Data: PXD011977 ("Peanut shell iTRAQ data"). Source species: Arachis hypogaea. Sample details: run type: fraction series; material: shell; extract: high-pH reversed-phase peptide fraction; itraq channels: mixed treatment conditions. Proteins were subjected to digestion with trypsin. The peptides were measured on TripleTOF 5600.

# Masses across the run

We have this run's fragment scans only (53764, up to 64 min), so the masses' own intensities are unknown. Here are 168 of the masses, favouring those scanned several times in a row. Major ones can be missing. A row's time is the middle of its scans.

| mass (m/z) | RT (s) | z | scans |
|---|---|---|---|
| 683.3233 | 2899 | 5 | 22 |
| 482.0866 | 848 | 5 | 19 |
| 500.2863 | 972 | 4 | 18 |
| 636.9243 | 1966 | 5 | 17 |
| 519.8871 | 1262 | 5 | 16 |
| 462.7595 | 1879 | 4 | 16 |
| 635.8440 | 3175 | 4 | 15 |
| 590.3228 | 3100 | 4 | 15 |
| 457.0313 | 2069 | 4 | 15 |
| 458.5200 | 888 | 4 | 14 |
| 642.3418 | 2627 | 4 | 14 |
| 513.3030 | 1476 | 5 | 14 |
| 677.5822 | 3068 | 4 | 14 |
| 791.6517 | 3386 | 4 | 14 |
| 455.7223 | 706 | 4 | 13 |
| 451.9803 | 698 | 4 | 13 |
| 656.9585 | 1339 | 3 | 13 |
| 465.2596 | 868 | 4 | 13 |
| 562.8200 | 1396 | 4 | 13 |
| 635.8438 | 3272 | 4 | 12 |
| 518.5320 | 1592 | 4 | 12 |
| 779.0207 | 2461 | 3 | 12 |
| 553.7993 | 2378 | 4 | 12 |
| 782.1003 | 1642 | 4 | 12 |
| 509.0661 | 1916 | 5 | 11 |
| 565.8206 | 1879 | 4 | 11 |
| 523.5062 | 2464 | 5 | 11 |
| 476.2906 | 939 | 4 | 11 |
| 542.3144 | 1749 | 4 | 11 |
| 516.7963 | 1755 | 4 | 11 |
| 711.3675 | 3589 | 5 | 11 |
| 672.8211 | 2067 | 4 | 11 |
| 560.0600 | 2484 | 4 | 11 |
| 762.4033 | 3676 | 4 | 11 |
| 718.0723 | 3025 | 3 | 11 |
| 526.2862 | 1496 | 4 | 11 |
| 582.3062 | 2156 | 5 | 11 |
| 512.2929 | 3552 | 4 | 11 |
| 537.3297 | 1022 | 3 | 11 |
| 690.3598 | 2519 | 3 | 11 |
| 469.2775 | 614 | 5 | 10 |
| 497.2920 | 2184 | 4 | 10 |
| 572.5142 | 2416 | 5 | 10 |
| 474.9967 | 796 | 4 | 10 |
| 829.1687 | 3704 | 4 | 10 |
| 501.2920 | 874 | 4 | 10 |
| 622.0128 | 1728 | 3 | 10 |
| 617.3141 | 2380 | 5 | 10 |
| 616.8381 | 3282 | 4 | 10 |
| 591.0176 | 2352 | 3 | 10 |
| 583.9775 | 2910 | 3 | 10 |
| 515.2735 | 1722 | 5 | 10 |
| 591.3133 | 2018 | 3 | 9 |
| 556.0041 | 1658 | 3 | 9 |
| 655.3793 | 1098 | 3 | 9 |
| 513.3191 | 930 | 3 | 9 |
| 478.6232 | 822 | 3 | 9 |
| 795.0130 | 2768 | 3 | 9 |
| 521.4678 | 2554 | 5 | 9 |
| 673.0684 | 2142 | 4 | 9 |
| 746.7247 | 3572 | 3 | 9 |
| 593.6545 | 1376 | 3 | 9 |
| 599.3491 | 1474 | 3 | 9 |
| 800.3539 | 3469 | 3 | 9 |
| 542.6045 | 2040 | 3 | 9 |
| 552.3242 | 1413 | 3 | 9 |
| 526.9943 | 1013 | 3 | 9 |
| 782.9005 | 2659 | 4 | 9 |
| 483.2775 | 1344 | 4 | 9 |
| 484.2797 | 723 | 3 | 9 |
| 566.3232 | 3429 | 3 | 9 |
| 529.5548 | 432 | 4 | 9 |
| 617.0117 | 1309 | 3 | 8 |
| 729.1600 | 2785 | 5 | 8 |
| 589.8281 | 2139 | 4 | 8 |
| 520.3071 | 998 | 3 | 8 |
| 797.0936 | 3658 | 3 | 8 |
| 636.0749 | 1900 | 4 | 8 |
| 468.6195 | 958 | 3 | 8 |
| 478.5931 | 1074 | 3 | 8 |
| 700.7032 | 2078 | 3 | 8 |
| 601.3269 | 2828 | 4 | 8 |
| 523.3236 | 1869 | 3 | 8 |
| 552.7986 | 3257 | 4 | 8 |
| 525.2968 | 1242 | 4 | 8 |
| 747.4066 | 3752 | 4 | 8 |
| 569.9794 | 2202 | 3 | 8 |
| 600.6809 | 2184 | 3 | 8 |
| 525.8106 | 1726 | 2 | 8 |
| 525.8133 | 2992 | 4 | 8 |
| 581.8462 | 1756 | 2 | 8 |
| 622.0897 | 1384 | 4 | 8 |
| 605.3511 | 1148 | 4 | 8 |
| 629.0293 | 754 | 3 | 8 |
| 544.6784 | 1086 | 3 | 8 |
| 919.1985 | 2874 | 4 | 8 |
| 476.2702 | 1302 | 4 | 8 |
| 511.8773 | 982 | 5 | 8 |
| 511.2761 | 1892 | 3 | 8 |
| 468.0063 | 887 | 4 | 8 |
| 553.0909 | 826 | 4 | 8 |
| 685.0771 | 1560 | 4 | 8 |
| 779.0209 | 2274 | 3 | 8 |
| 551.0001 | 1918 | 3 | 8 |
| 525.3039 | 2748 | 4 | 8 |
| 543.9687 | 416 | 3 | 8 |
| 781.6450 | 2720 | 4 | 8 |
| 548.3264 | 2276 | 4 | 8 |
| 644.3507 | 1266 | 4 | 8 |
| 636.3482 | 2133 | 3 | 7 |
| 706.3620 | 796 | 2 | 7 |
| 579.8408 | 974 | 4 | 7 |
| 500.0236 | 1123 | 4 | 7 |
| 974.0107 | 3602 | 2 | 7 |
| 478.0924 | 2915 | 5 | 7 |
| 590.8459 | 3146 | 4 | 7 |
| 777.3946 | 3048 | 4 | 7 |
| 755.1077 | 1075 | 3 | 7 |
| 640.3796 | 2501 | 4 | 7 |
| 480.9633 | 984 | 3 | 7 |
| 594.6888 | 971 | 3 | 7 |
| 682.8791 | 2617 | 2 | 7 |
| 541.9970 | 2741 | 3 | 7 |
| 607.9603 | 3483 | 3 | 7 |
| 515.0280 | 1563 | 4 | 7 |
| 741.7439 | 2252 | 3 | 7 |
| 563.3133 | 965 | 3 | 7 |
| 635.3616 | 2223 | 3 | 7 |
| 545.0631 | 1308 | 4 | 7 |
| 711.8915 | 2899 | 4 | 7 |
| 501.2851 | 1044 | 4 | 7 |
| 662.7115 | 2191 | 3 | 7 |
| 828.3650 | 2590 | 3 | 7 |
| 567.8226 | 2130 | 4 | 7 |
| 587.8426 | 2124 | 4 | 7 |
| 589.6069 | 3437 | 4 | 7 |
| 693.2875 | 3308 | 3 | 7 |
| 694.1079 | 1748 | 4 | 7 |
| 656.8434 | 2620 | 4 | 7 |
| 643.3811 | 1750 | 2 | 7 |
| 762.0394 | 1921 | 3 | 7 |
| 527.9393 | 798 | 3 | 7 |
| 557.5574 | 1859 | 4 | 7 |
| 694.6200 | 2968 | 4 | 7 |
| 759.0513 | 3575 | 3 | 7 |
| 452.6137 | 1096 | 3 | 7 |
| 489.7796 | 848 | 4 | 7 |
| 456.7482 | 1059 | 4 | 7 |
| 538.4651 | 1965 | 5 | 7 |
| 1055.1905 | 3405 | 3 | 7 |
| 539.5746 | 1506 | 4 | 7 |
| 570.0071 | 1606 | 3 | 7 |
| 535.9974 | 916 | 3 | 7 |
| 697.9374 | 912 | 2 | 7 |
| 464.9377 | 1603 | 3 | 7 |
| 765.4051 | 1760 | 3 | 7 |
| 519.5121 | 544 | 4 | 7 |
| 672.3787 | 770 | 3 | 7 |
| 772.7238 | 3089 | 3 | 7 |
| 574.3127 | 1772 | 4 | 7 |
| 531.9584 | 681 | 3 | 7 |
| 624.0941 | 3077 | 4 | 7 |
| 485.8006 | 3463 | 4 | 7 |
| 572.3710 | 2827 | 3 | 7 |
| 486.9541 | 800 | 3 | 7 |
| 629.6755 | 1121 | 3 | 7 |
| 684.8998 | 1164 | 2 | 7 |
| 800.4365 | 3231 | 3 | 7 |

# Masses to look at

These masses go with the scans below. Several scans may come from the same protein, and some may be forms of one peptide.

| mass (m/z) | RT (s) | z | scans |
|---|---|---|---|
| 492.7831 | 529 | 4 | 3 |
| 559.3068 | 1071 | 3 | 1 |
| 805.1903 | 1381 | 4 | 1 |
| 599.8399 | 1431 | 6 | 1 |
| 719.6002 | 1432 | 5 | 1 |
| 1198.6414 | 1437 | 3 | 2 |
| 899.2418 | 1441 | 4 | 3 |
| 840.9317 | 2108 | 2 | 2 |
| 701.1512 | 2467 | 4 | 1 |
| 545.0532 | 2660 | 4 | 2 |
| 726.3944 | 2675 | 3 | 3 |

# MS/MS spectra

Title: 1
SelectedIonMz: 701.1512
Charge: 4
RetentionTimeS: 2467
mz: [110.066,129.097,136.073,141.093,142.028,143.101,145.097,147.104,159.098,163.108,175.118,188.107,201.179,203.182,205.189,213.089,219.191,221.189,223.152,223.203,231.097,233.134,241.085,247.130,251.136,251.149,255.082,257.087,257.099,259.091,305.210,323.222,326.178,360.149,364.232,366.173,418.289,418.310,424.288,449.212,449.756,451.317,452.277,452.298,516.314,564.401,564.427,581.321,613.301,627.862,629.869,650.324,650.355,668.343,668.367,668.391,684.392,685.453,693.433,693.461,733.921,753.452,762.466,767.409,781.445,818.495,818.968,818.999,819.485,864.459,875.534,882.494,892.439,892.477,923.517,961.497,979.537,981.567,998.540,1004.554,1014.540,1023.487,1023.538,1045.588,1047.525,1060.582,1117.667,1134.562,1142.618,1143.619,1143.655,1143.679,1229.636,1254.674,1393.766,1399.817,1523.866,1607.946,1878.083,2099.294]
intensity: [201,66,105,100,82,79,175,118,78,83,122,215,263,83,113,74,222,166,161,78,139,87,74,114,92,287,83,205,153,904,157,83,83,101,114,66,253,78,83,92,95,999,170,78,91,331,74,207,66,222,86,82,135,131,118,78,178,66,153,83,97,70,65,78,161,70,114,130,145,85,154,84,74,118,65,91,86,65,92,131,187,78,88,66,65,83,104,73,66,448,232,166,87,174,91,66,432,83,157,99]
Candidate: HLILK(itraq8)DDDIVGILETEEIK(itraq8)
Conf.: confident
Next best: none close
What each peak is:
451.317: y1
564.401: y2
693.433: y3
923.517: y5
668.391: y9^2+
251.149: b2
364.232: b3
627.862: b8^2+
684.392: b9^2+
733.921: b10^2+
1523.866: b11
818.968: b12^2+
875.534: b13^2+
981.567: b15-H2O^2+
223.152: a2
305.210: tag ion

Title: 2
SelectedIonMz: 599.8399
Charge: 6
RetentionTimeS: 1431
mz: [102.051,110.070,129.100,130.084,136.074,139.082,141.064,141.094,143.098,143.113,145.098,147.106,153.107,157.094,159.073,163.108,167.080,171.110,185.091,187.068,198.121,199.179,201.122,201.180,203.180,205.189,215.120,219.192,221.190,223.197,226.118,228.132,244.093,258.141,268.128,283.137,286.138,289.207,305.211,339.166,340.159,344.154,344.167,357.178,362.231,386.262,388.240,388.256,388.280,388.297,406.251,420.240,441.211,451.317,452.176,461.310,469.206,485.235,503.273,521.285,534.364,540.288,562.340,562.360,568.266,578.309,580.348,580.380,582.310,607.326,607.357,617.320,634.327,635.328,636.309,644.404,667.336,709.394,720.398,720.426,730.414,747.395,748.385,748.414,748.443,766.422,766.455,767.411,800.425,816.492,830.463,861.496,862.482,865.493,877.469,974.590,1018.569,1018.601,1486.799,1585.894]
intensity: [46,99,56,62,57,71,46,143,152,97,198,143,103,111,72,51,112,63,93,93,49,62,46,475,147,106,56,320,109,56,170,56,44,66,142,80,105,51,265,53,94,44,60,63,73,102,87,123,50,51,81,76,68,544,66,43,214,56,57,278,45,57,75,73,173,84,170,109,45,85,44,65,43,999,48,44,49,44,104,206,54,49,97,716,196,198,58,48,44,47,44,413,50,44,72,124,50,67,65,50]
Candidate: (itraq8)-TDGGILLPSTAQTK(itraq8)PQGGEVVAVGEEK(itraq8)
Conf.: fairly confident
Next best: none close
What each peak is:
451.317: y1
709.394: y3
766.422: y4
865.493: y5
521.285: b2
578.309: b3
635.328: b4
748.414: b5
861.496: b6
974.590: b7
1018.569: y7-NH3
1585.894: y26-H2O^2+
503.273: b2-H2O
617.320: b4-H2O
228.132: int(GGI)
244.093: int(GGE)
268.128: int(PST-H2O)
286.138: int(PST)
340.159: int(PQGG)
357.178: int(PSTA)
469.206: int(PQGGE)
485.235: int(PSTAQ)
305.211: tag ion

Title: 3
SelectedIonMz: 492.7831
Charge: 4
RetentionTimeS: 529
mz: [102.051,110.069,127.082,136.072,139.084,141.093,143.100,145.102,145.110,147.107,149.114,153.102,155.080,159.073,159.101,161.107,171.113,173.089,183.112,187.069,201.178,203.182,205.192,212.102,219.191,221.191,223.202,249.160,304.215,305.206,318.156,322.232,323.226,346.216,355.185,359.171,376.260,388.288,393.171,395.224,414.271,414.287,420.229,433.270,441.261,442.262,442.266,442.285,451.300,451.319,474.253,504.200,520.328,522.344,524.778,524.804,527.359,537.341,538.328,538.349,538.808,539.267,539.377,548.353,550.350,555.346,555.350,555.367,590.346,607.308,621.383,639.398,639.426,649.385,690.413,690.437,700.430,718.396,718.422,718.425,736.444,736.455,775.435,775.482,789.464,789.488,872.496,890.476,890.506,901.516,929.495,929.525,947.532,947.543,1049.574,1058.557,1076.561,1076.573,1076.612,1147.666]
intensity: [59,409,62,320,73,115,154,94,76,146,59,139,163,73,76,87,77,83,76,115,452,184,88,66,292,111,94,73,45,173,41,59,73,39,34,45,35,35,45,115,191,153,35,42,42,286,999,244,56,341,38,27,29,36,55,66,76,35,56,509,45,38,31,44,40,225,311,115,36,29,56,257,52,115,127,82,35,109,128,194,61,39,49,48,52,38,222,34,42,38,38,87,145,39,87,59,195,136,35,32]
Candidate: (itraq8)-HLYATGEVGPTSK(itraq8)
Conf.: confident
Next best: none close
What each peak is:
451.319: y1
538.349: y2
639.398: y3
736.455: y4
442.266: b1
555.350: b2
718.422: b3
789.464: b4
395.224: b4^2+
890.506: b5
947.532: b6
1076.573: b7
621.383: y3-H2O
537.341: b2-H2O
872.496: b5-H2O
929.525: b6-H2O
1058.557: b7-H2O
414.271: a1
527.359: a2
690.413: a3
110.069: immonium H

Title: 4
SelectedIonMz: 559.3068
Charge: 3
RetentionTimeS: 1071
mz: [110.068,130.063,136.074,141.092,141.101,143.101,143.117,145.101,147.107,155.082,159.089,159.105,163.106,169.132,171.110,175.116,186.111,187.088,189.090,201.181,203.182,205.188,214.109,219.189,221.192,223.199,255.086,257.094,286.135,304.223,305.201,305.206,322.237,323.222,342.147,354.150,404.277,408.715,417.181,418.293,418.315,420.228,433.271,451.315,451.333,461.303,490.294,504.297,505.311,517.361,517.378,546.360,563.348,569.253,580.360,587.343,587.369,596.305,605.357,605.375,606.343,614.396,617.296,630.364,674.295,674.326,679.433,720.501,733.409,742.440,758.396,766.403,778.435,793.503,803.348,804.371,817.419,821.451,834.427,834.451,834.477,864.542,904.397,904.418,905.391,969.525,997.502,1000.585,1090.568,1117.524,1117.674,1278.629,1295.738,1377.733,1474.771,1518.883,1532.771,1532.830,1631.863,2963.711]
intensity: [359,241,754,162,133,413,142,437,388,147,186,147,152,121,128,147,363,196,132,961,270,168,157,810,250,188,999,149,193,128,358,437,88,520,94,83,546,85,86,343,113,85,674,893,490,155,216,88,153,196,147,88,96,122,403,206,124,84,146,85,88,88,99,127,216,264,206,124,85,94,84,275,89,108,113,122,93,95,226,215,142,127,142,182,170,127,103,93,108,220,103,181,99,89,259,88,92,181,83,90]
Candidate: (itraq8)-QGWTGYVEK(itraq8)
Conf.: confident
Next best: none close
What each peak is:
451.315: y1
580.360: y2
679.433: y3
433.271: b1
490.294: b2
834.451: b5
997.502: b6
817.419: b5-NH3
136.074: immonium Y

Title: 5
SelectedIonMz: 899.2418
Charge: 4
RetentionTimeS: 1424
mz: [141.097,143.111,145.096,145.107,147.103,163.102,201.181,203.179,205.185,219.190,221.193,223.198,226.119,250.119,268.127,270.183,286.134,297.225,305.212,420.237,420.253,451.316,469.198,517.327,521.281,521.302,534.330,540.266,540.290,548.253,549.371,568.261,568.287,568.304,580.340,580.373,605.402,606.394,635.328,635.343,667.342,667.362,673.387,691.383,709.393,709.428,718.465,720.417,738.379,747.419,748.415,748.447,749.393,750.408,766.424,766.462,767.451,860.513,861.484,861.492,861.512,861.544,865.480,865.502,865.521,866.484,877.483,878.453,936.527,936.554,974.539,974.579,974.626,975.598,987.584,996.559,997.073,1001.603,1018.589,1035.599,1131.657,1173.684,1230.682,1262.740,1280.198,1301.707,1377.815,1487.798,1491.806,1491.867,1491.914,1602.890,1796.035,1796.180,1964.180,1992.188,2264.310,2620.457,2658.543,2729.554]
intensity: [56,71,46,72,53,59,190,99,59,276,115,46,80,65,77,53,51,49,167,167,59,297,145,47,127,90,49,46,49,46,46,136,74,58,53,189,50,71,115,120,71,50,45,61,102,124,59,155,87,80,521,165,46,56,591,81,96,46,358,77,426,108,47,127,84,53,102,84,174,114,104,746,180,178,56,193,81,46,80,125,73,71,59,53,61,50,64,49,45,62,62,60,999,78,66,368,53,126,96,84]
Same neutral mass as scan 2, in a different charge state and at about the same time. Shared peaks include scan 2's b4, b5, b6, b7, y1, y3, y4 and y5.
Candidate: (itraq8)-TDGGILLPSTAQTK(itraq8)PQGGEVVAVGEEK(itraq8)
Conf.: confident
Next best: none close
What each peak is:
451.316: y1
709.393: y3
766.424: y4
865.502: y5
936.527: y6
1035.599: y7
1602.890: y13
2264.310: y16
2620.457: y20
521.281: b2
635.328: b4
748.415: b5
861.492: b6
974.579: b7
1992.188: b14
1230.682: b19^2+
1280.198: b20^2+
2658.543: b21
2729.554: b22
691.383: y3-H2O
749.393: y4-NH3
1018.589: y7-NH3
1487.798: y12-H2O
1301.707: y20-H2O^2+
987.584: b14-H2O^2+
720.417: a5
270.183: int(VVA)
305.212: tag ion

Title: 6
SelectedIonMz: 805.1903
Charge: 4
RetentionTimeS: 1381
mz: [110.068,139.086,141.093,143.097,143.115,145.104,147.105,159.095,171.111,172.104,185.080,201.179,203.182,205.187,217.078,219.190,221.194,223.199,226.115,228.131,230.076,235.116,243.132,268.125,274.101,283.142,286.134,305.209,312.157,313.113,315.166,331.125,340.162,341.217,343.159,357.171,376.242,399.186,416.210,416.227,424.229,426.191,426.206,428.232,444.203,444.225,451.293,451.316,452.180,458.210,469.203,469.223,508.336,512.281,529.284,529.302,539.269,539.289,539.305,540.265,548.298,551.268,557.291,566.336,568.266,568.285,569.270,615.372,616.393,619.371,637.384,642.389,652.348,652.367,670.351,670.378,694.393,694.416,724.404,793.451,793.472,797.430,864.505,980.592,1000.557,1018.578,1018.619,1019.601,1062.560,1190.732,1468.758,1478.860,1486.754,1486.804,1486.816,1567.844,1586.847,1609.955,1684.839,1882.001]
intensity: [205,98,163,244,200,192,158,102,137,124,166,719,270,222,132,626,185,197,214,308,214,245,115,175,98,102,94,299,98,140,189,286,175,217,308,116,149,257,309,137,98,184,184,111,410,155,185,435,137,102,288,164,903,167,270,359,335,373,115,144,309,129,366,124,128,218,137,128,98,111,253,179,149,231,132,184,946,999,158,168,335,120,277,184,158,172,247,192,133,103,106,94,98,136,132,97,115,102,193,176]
Candidate: TDGGILLPSTAQTK(itraq8)PQGGEVVAVGEGK(itraq8)
Conf.: fairly confident
Next best: none close
What each peak is:
451.316: y1
508.336: y2
637.384: y3
694.393: y4
793.472: y5
864.505: y6
217.078: b2
274.101: b3
331.125: b4
444.203: b5
557.291: b6
670.378: b7
619.371: y3-H2O
313.113: b4-H2O
426.206: b5-H2O
539.289: b6-H2O
652.367: b7-H2O
416.210: a5
228.131: int(GGI)
230.076: int(DGG)
283.142: int(PQG)
340.162: int(PQGG)
341.217: int(GGIL)
343.159: int(DGGI)
469.203: int(PQGGE)
568.266: int(PQGGEV)
305.209: tag ion

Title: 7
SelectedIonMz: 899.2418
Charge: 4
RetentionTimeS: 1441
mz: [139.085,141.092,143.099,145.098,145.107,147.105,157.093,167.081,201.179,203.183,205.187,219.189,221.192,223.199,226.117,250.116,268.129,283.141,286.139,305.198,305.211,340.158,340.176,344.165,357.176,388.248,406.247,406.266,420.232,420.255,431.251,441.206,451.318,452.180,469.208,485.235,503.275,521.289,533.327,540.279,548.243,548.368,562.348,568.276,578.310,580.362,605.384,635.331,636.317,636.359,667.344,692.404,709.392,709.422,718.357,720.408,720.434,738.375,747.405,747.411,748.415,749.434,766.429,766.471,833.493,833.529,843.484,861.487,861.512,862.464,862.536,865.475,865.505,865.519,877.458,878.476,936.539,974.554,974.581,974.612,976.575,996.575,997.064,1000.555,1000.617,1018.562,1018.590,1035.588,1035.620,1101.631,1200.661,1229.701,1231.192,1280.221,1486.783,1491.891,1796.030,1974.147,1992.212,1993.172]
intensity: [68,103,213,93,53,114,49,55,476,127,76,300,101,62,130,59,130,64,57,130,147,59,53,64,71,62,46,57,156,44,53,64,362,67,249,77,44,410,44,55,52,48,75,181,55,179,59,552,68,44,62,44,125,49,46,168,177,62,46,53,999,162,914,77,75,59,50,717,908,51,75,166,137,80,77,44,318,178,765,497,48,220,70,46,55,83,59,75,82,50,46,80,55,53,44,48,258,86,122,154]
The same precursor as scan 5 and at about the same time. The peaks in common include scan 5's b7, b20^2+, y1, y3, y4, y5, y6 and y7.
Candidate: (itraq8)-TDGGILLPSTAQTK(itraq8)PQGGEVVAVGEEK(itraq8)
Conf.: confident
Next best: none close
What each peak is:
451.318: y1
580.362: y2
709.392: y3
766.429: y4
865.505: y5
936.539: y6
1035.588: y7
406.266: b1
521.289: b2
578.310: b3
635.331: b4
748.415: b5
861.487: b6
974.581: b7
996.575: b14^2+
1280.221: b20^2+
562.348: y2-H2O
1018.562: y7-NH3
503.275: b2-H2O
843.484: b6-H2O
1974.147: b14-H2O
226.117: int(PQ)
268.129: int(PST-H2O)
283.141: int(PQG)
286.139: int(PST)
357.176: int(PSTA)
469.208: int(PQGGE)
485.235: int(PSTAQ)
568.276: int(PQGGEV)
305.211: tag ion

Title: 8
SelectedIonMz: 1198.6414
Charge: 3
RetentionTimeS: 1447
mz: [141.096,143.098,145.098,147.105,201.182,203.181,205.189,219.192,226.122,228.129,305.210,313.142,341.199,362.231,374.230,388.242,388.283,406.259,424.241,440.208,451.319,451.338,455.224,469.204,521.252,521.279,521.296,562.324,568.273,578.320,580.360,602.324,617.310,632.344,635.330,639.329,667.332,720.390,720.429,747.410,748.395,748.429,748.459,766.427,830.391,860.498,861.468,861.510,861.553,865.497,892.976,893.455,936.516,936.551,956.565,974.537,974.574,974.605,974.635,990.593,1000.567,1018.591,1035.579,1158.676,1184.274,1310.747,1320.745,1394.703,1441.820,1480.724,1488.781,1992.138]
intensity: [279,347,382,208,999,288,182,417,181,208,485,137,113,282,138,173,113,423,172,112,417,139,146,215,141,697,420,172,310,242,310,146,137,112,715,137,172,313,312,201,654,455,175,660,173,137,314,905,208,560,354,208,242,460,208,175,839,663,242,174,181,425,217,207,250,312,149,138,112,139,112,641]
The same neutral mass as scan 5, in a different charge state and at about the same time. The peaks in common include scan 5's b5, b6, b7, y1, y4, y5, y6 and y7.
Candidate: (itraq8)-TDGGILLPSTAQTK(itraq8)PQGGEVVAVGEEK(itraq8)
Conf.: confident
Next best: none close
What each peak is:
451.319: y1
580.360: y2
766.427: y4
865.497: y5
936.516: y6
1035.579: y7
1320.745: y10
1310.747: y20^2+
406.259: b1
521.279: b2
578.320: b3
635.330: b4
748.429: b5
861.510: b6
974.574: b7
1158.676: b9
1992.138: b14
424.241: y5-H2O^2+
1018.591: y7-NH3
1488.781: y12-NH3
617.310: b4-H2O
956.565: b7-H2O
469.204: int(PQGGE)
568.273: int(PQGGEV)

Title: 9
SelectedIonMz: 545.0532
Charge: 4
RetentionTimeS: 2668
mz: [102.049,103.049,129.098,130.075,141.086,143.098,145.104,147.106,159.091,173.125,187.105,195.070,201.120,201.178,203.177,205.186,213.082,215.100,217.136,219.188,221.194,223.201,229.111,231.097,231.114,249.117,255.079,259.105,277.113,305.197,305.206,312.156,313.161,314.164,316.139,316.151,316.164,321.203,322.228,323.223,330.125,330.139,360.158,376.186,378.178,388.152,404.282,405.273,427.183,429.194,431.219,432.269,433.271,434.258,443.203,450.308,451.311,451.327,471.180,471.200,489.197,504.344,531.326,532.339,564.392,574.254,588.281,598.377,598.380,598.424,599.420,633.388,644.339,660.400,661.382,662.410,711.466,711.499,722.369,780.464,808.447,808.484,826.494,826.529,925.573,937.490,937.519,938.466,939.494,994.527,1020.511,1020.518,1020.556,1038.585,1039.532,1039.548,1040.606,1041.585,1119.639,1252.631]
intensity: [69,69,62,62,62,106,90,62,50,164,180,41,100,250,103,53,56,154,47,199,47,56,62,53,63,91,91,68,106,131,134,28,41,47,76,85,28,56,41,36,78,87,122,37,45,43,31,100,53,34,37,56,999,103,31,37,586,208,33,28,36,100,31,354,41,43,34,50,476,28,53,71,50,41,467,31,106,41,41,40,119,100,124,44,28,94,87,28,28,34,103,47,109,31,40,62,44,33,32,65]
Candidate: (itraq8)-QVEFETVDVDLFK(itraq8)
Conf.: confident
Next best: none close
What each peak is:
451.311: y1
598.380: y2
711.466: y3
826.494: y4
925.573: y5
1040.606: y6
433.271: b1
532.339: b2
661.382: b3
808.447: b4
937.490: b5
1252.631: b8
808.484: y4-H2O
1020.518: b6-H2O
405.273: a1
504.344: a2
633.388: a3
215.100: int(VD)
231.097: int(ET)
316.151: int(TVD)
376.186: int(VEF)
429.194: int(VDVD)

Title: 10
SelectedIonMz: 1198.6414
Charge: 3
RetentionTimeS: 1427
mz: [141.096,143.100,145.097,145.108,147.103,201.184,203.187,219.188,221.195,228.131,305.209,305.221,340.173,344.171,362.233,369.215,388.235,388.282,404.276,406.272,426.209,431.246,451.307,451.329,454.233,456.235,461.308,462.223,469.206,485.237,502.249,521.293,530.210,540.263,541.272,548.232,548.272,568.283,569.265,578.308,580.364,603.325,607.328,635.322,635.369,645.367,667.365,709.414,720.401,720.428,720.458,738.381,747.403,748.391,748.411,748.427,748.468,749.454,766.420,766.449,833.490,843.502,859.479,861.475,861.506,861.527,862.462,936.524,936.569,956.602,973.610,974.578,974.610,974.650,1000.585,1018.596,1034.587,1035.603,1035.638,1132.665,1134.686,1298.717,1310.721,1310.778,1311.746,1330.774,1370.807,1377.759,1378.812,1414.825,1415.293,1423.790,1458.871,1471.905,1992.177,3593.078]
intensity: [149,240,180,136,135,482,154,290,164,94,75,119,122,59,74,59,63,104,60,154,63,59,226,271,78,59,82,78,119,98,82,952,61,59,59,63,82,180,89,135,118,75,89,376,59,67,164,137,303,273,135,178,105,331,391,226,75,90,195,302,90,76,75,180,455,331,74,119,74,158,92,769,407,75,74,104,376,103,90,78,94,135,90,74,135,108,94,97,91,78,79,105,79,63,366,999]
Same precursor as scan 8 and at about the same time. Shared peaks include that scan's b5, b6, b7, b14, y2, y4, y6 and y20^2+.
Candidate: (itraq8)-TDGGILLPSTAQTK(itraq8)PQGGEVVAVGEEK(itraq8)
Conf.: confident
Next best: none close
What each peak is:
580.364: y2
709.414: y3
766.420: y4
936.524: y6
1035.603: y7
1134.686: y8
1377.759: y11
1310.721: y20^2+
1423.790: y22^2+
521.293: b2
578.308: b3
635.322: b4
748.411: b5
861.506: b6
974.578: b7
1330.774: b11
1992.177: b14
1414.825: b23^2+
1415.293: y22-NH3^2+
843.502: b6-H2O
469.206: int(PQGGE)
485.237: int(PSTAQ)

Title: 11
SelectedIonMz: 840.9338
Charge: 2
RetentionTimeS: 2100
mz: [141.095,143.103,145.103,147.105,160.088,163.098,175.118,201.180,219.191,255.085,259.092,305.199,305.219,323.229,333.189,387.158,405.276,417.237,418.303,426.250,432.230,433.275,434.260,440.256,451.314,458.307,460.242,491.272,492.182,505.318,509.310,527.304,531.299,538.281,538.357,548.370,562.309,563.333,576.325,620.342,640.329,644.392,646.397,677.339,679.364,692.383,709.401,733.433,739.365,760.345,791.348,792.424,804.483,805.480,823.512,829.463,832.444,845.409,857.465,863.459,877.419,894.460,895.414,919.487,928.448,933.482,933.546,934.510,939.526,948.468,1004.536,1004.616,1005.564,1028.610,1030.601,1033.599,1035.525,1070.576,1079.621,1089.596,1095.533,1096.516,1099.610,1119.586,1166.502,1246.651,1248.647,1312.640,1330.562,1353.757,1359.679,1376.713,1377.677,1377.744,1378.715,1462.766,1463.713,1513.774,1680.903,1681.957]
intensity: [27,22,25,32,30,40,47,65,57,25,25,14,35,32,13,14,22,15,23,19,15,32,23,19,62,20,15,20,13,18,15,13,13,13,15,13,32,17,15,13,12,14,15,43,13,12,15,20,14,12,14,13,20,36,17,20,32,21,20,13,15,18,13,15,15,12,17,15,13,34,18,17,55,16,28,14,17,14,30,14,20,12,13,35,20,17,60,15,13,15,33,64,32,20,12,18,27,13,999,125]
Candidate: (itraq8)-QEDAEAFLAQVR
Conf.: fairly confident
Next best: none close
What each peak is:
175.118: y1
733.433: y6
804.483: y7
1004.536: y9
1119.586: y10
1248.647: y11
433.275: b1
562.309: b2
677.339: b3
877.419: b5
948.468: b6
1095.533: b7
405.276: a1
832.444: precursor-NH3^2+

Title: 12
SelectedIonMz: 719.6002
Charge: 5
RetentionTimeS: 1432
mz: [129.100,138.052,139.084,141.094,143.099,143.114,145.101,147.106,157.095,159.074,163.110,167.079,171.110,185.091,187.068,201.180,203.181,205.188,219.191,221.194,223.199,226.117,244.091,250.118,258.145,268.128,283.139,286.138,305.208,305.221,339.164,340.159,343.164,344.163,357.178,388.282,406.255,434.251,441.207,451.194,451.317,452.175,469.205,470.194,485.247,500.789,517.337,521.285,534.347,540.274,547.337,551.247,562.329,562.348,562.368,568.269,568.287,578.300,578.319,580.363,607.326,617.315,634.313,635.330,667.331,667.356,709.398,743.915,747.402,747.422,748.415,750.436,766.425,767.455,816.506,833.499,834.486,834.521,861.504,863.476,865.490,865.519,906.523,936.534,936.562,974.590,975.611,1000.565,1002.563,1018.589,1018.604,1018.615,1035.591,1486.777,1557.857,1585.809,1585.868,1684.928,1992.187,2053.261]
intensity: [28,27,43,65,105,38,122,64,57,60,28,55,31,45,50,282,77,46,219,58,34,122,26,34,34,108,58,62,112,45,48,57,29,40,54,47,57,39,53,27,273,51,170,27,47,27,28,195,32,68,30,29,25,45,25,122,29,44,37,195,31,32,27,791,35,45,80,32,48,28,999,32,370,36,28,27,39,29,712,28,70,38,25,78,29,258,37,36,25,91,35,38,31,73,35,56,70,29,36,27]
Same neutral mass as scan 5, in a different charge state and at about the same time. Shared peaks include that scan's b7, b14, y1, y3, y4, y5, y6 and y7.
Candidate: (itraq8)-TDGGILLPSTAQTK(itraq8)PQGGEVVAVGEEK(itraq8)
Conf.: confident
Next best: none close
What each peak is:
451.317: y1
580.363: y2
709.398: y3
766.425: y4
865.490: y5
936.534: y6
1035.591: y7
406.255: b1
521.285: b2
578.300: b3
635.330: b4
748.415: b5
861.504: b6
974.590: b7
1992.187: b14
562.348: y2-H2O
1018.589: y7-NH3
1585.809: y13-NH3
1585.868: y26-H2O^2+
617.315: b4-H2O
833.499: a6
185.091: int(PS)
226.117: int(PQ)
244.091: int(GGE)
268.128: int(PST-H2O)
283.139: int(PQG)
286.138: int(PST)
340.159: int(PQGG)
343.164: int(DGGI)
357.178: int(PSTA)
469.205: int(PQGGE)
568.269: int(PQGGEV)

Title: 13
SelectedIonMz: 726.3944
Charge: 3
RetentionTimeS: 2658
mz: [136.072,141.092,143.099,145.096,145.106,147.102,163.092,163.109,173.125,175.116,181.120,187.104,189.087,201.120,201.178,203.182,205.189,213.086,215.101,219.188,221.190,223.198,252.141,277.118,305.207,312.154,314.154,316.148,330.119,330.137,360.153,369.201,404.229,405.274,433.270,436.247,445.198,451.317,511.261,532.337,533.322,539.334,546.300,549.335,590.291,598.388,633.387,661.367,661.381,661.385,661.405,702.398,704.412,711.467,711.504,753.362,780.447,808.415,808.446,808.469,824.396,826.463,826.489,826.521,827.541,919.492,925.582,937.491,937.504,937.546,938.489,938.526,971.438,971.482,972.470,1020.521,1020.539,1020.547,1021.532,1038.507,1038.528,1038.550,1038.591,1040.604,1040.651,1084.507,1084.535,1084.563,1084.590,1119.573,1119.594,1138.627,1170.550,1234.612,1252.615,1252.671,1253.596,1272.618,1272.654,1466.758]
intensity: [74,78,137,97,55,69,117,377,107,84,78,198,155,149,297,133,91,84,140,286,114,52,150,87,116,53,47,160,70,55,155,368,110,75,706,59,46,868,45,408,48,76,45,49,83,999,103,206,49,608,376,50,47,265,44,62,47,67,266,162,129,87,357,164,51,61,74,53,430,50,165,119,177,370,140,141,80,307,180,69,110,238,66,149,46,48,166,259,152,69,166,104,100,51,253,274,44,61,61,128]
Same neutral mass as scan 9, in a different charge state and at about the same time. Shared peaks include that scan's b5, b8, y1, y2, y3, y4, y5 and y6.
Candidate: (itraq8)-QVEFETVDVDLFK(itraq8)
Conf.: confident
Next best: none close
What each peak is:
451.317: y1
598.388: y2
711.467: y3
826.489: y4
925.582: y5
1040.604: y6
433.270: b1
532.337: b2
661.381: b3
808.446: b4
937.491: b5
1038.550: b6
1252.615: b8
1466.758: b10
919.492: b5-H2O
1020.539: b6-H2O
1021.532: b6-NH3
1119.594: b7-H2O
1234.612: b8-H2O
405.274: a1
633.387: a3
316.148: int(TVD)

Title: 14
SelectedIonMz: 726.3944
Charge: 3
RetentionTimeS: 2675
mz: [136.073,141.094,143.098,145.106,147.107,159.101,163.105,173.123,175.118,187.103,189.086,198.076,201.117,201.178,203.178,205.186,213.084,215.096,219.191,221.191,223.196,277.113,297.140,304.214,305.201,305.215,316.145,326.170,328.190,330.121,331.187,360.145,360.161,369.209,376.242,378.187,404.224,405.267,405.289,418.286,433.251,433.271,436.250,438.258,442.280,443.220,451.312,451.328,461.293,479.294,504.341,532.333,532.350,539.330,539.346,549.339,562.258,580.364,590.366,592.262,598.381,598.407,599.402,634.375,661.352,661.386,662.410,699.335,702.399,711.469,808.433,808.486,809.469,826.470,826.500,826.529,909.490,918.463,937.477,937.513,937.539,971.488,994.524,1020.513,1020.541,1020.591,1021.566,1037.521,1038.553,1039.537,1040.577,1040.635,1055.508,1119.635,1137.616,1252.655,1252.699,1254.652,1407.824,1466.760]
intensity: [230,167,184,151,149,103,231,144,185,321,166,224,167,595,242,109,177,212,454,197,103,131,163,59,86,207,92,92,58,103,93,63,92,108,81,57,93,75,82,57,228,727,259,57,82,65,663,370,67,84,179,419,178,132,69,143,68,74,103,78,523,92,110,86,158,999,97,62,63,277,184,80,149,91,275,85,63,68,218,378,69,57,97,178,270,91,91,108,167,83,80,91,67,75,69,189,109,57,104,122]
Same precursor as scan 13 and at about the same time. Recurring here: that scan's b3, b5, b6, b10, y1, y2, y3 and y4.
Candidate: (itraq8)-QVEFETVDVDLFK(itraq8)
Conf.: confident
Next best: none close
What each peak is:
451.312: y1
598.381: y2
711.469: y3
826.500: y4
1040.577: y6
433.271: b1
532.333: b2
661.386: b3
937.477: b5
1038.553: b6
1137.616: b7
1252.655: b8
1466.760: b10
808.486: y4-H2O
809.469: y4-NH3
1020.541: b6-H2O
504.341: a2

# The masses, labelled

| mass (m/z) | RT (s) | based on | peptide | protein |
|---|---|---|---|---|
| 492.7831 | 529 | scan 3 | (itraq8)-HLYATGEVGPTSK(itraq8) | Isochorismatase-like domain-containing protein (A0A444XCK0) |
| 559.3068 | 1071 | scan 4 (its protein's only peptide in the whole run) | (itraq8)-QGWTGYVEK(itraq8) | Protein MAINTENANCE OF PSII UNDER HIGH LIGHT 1 (A0A445C0B7) (rests on one peptide) |
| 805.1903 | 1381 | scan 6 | TDGGILLPSTAQTK(itraq8)PQGGEVVAVGEGK(itraq8) | 20 kDa chaperonin, chloroplastic (A0A445DND4) |
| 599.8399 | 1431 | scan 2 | (itraq8)-TDGGILLPSTAQTK(itraq8)PQGGEVVAVGEEK(itraq8) | a variant or close relative of 20 kDa chaperonin, chloroplastic (A0A445DND4) |
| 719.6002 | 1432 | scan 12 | (itraq8)-TDGGILLPSTAQTK(itraq8)PQGGEVVAVGEEK(itraq8) | a variant or close relative of 20 kDa chaperonin, chloroplastic (A0A445DND4) |
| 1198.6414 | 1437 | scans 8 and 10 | (itraq8)-TDGGILLPSTAQTK(itraq8)PQGGEVVAVGEEK(itraq8) | a variant or close relative of 20 kDa chaperonin, chloroplastic (A0A445DND4) |
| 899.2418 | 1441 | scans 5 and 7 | (itraq8)-TDGGILLPSTAQTK(itraq8)PQGGEVVAVGEEK(itraq8) | a variant or close relative of 20 kDa chaperonin, chloroplastic (A0A445DND4) |
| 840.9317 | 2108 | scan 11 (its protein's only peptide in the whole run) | (itraq8)-QEDAEAFLAQVR | Protein TIC 22, chloroplastic (A0A445CB82) (rests on one peptide) |
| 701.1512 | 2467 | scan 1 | HLILK(itraq8)DDDIVGILETEEIK(itraq8) | 20 kDa chaperonin, chloroplastic (A0A445DND4) |
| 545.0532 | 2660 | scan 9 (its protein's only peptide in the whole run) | (itraq8)-QVEFETVDVDLFK(itraq8) | glutathione transferase (A0A444WZJ4) (rests on one peptide) |
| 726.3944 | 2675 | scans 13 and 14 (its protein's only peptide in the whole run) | (itraq8)-QVEFETVDVDLFK(itraq8) | glutathione transferase (A0A444WZJ4) (rests on one peptide) |

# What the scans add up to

- Scans 1, 2, 5, 6, 7, 8, 10 and 12: 3 peptides of 20 kDa chaperonin, chloroplastic (Ahy_A03g010753, A0A445DND4) or of its close relatives.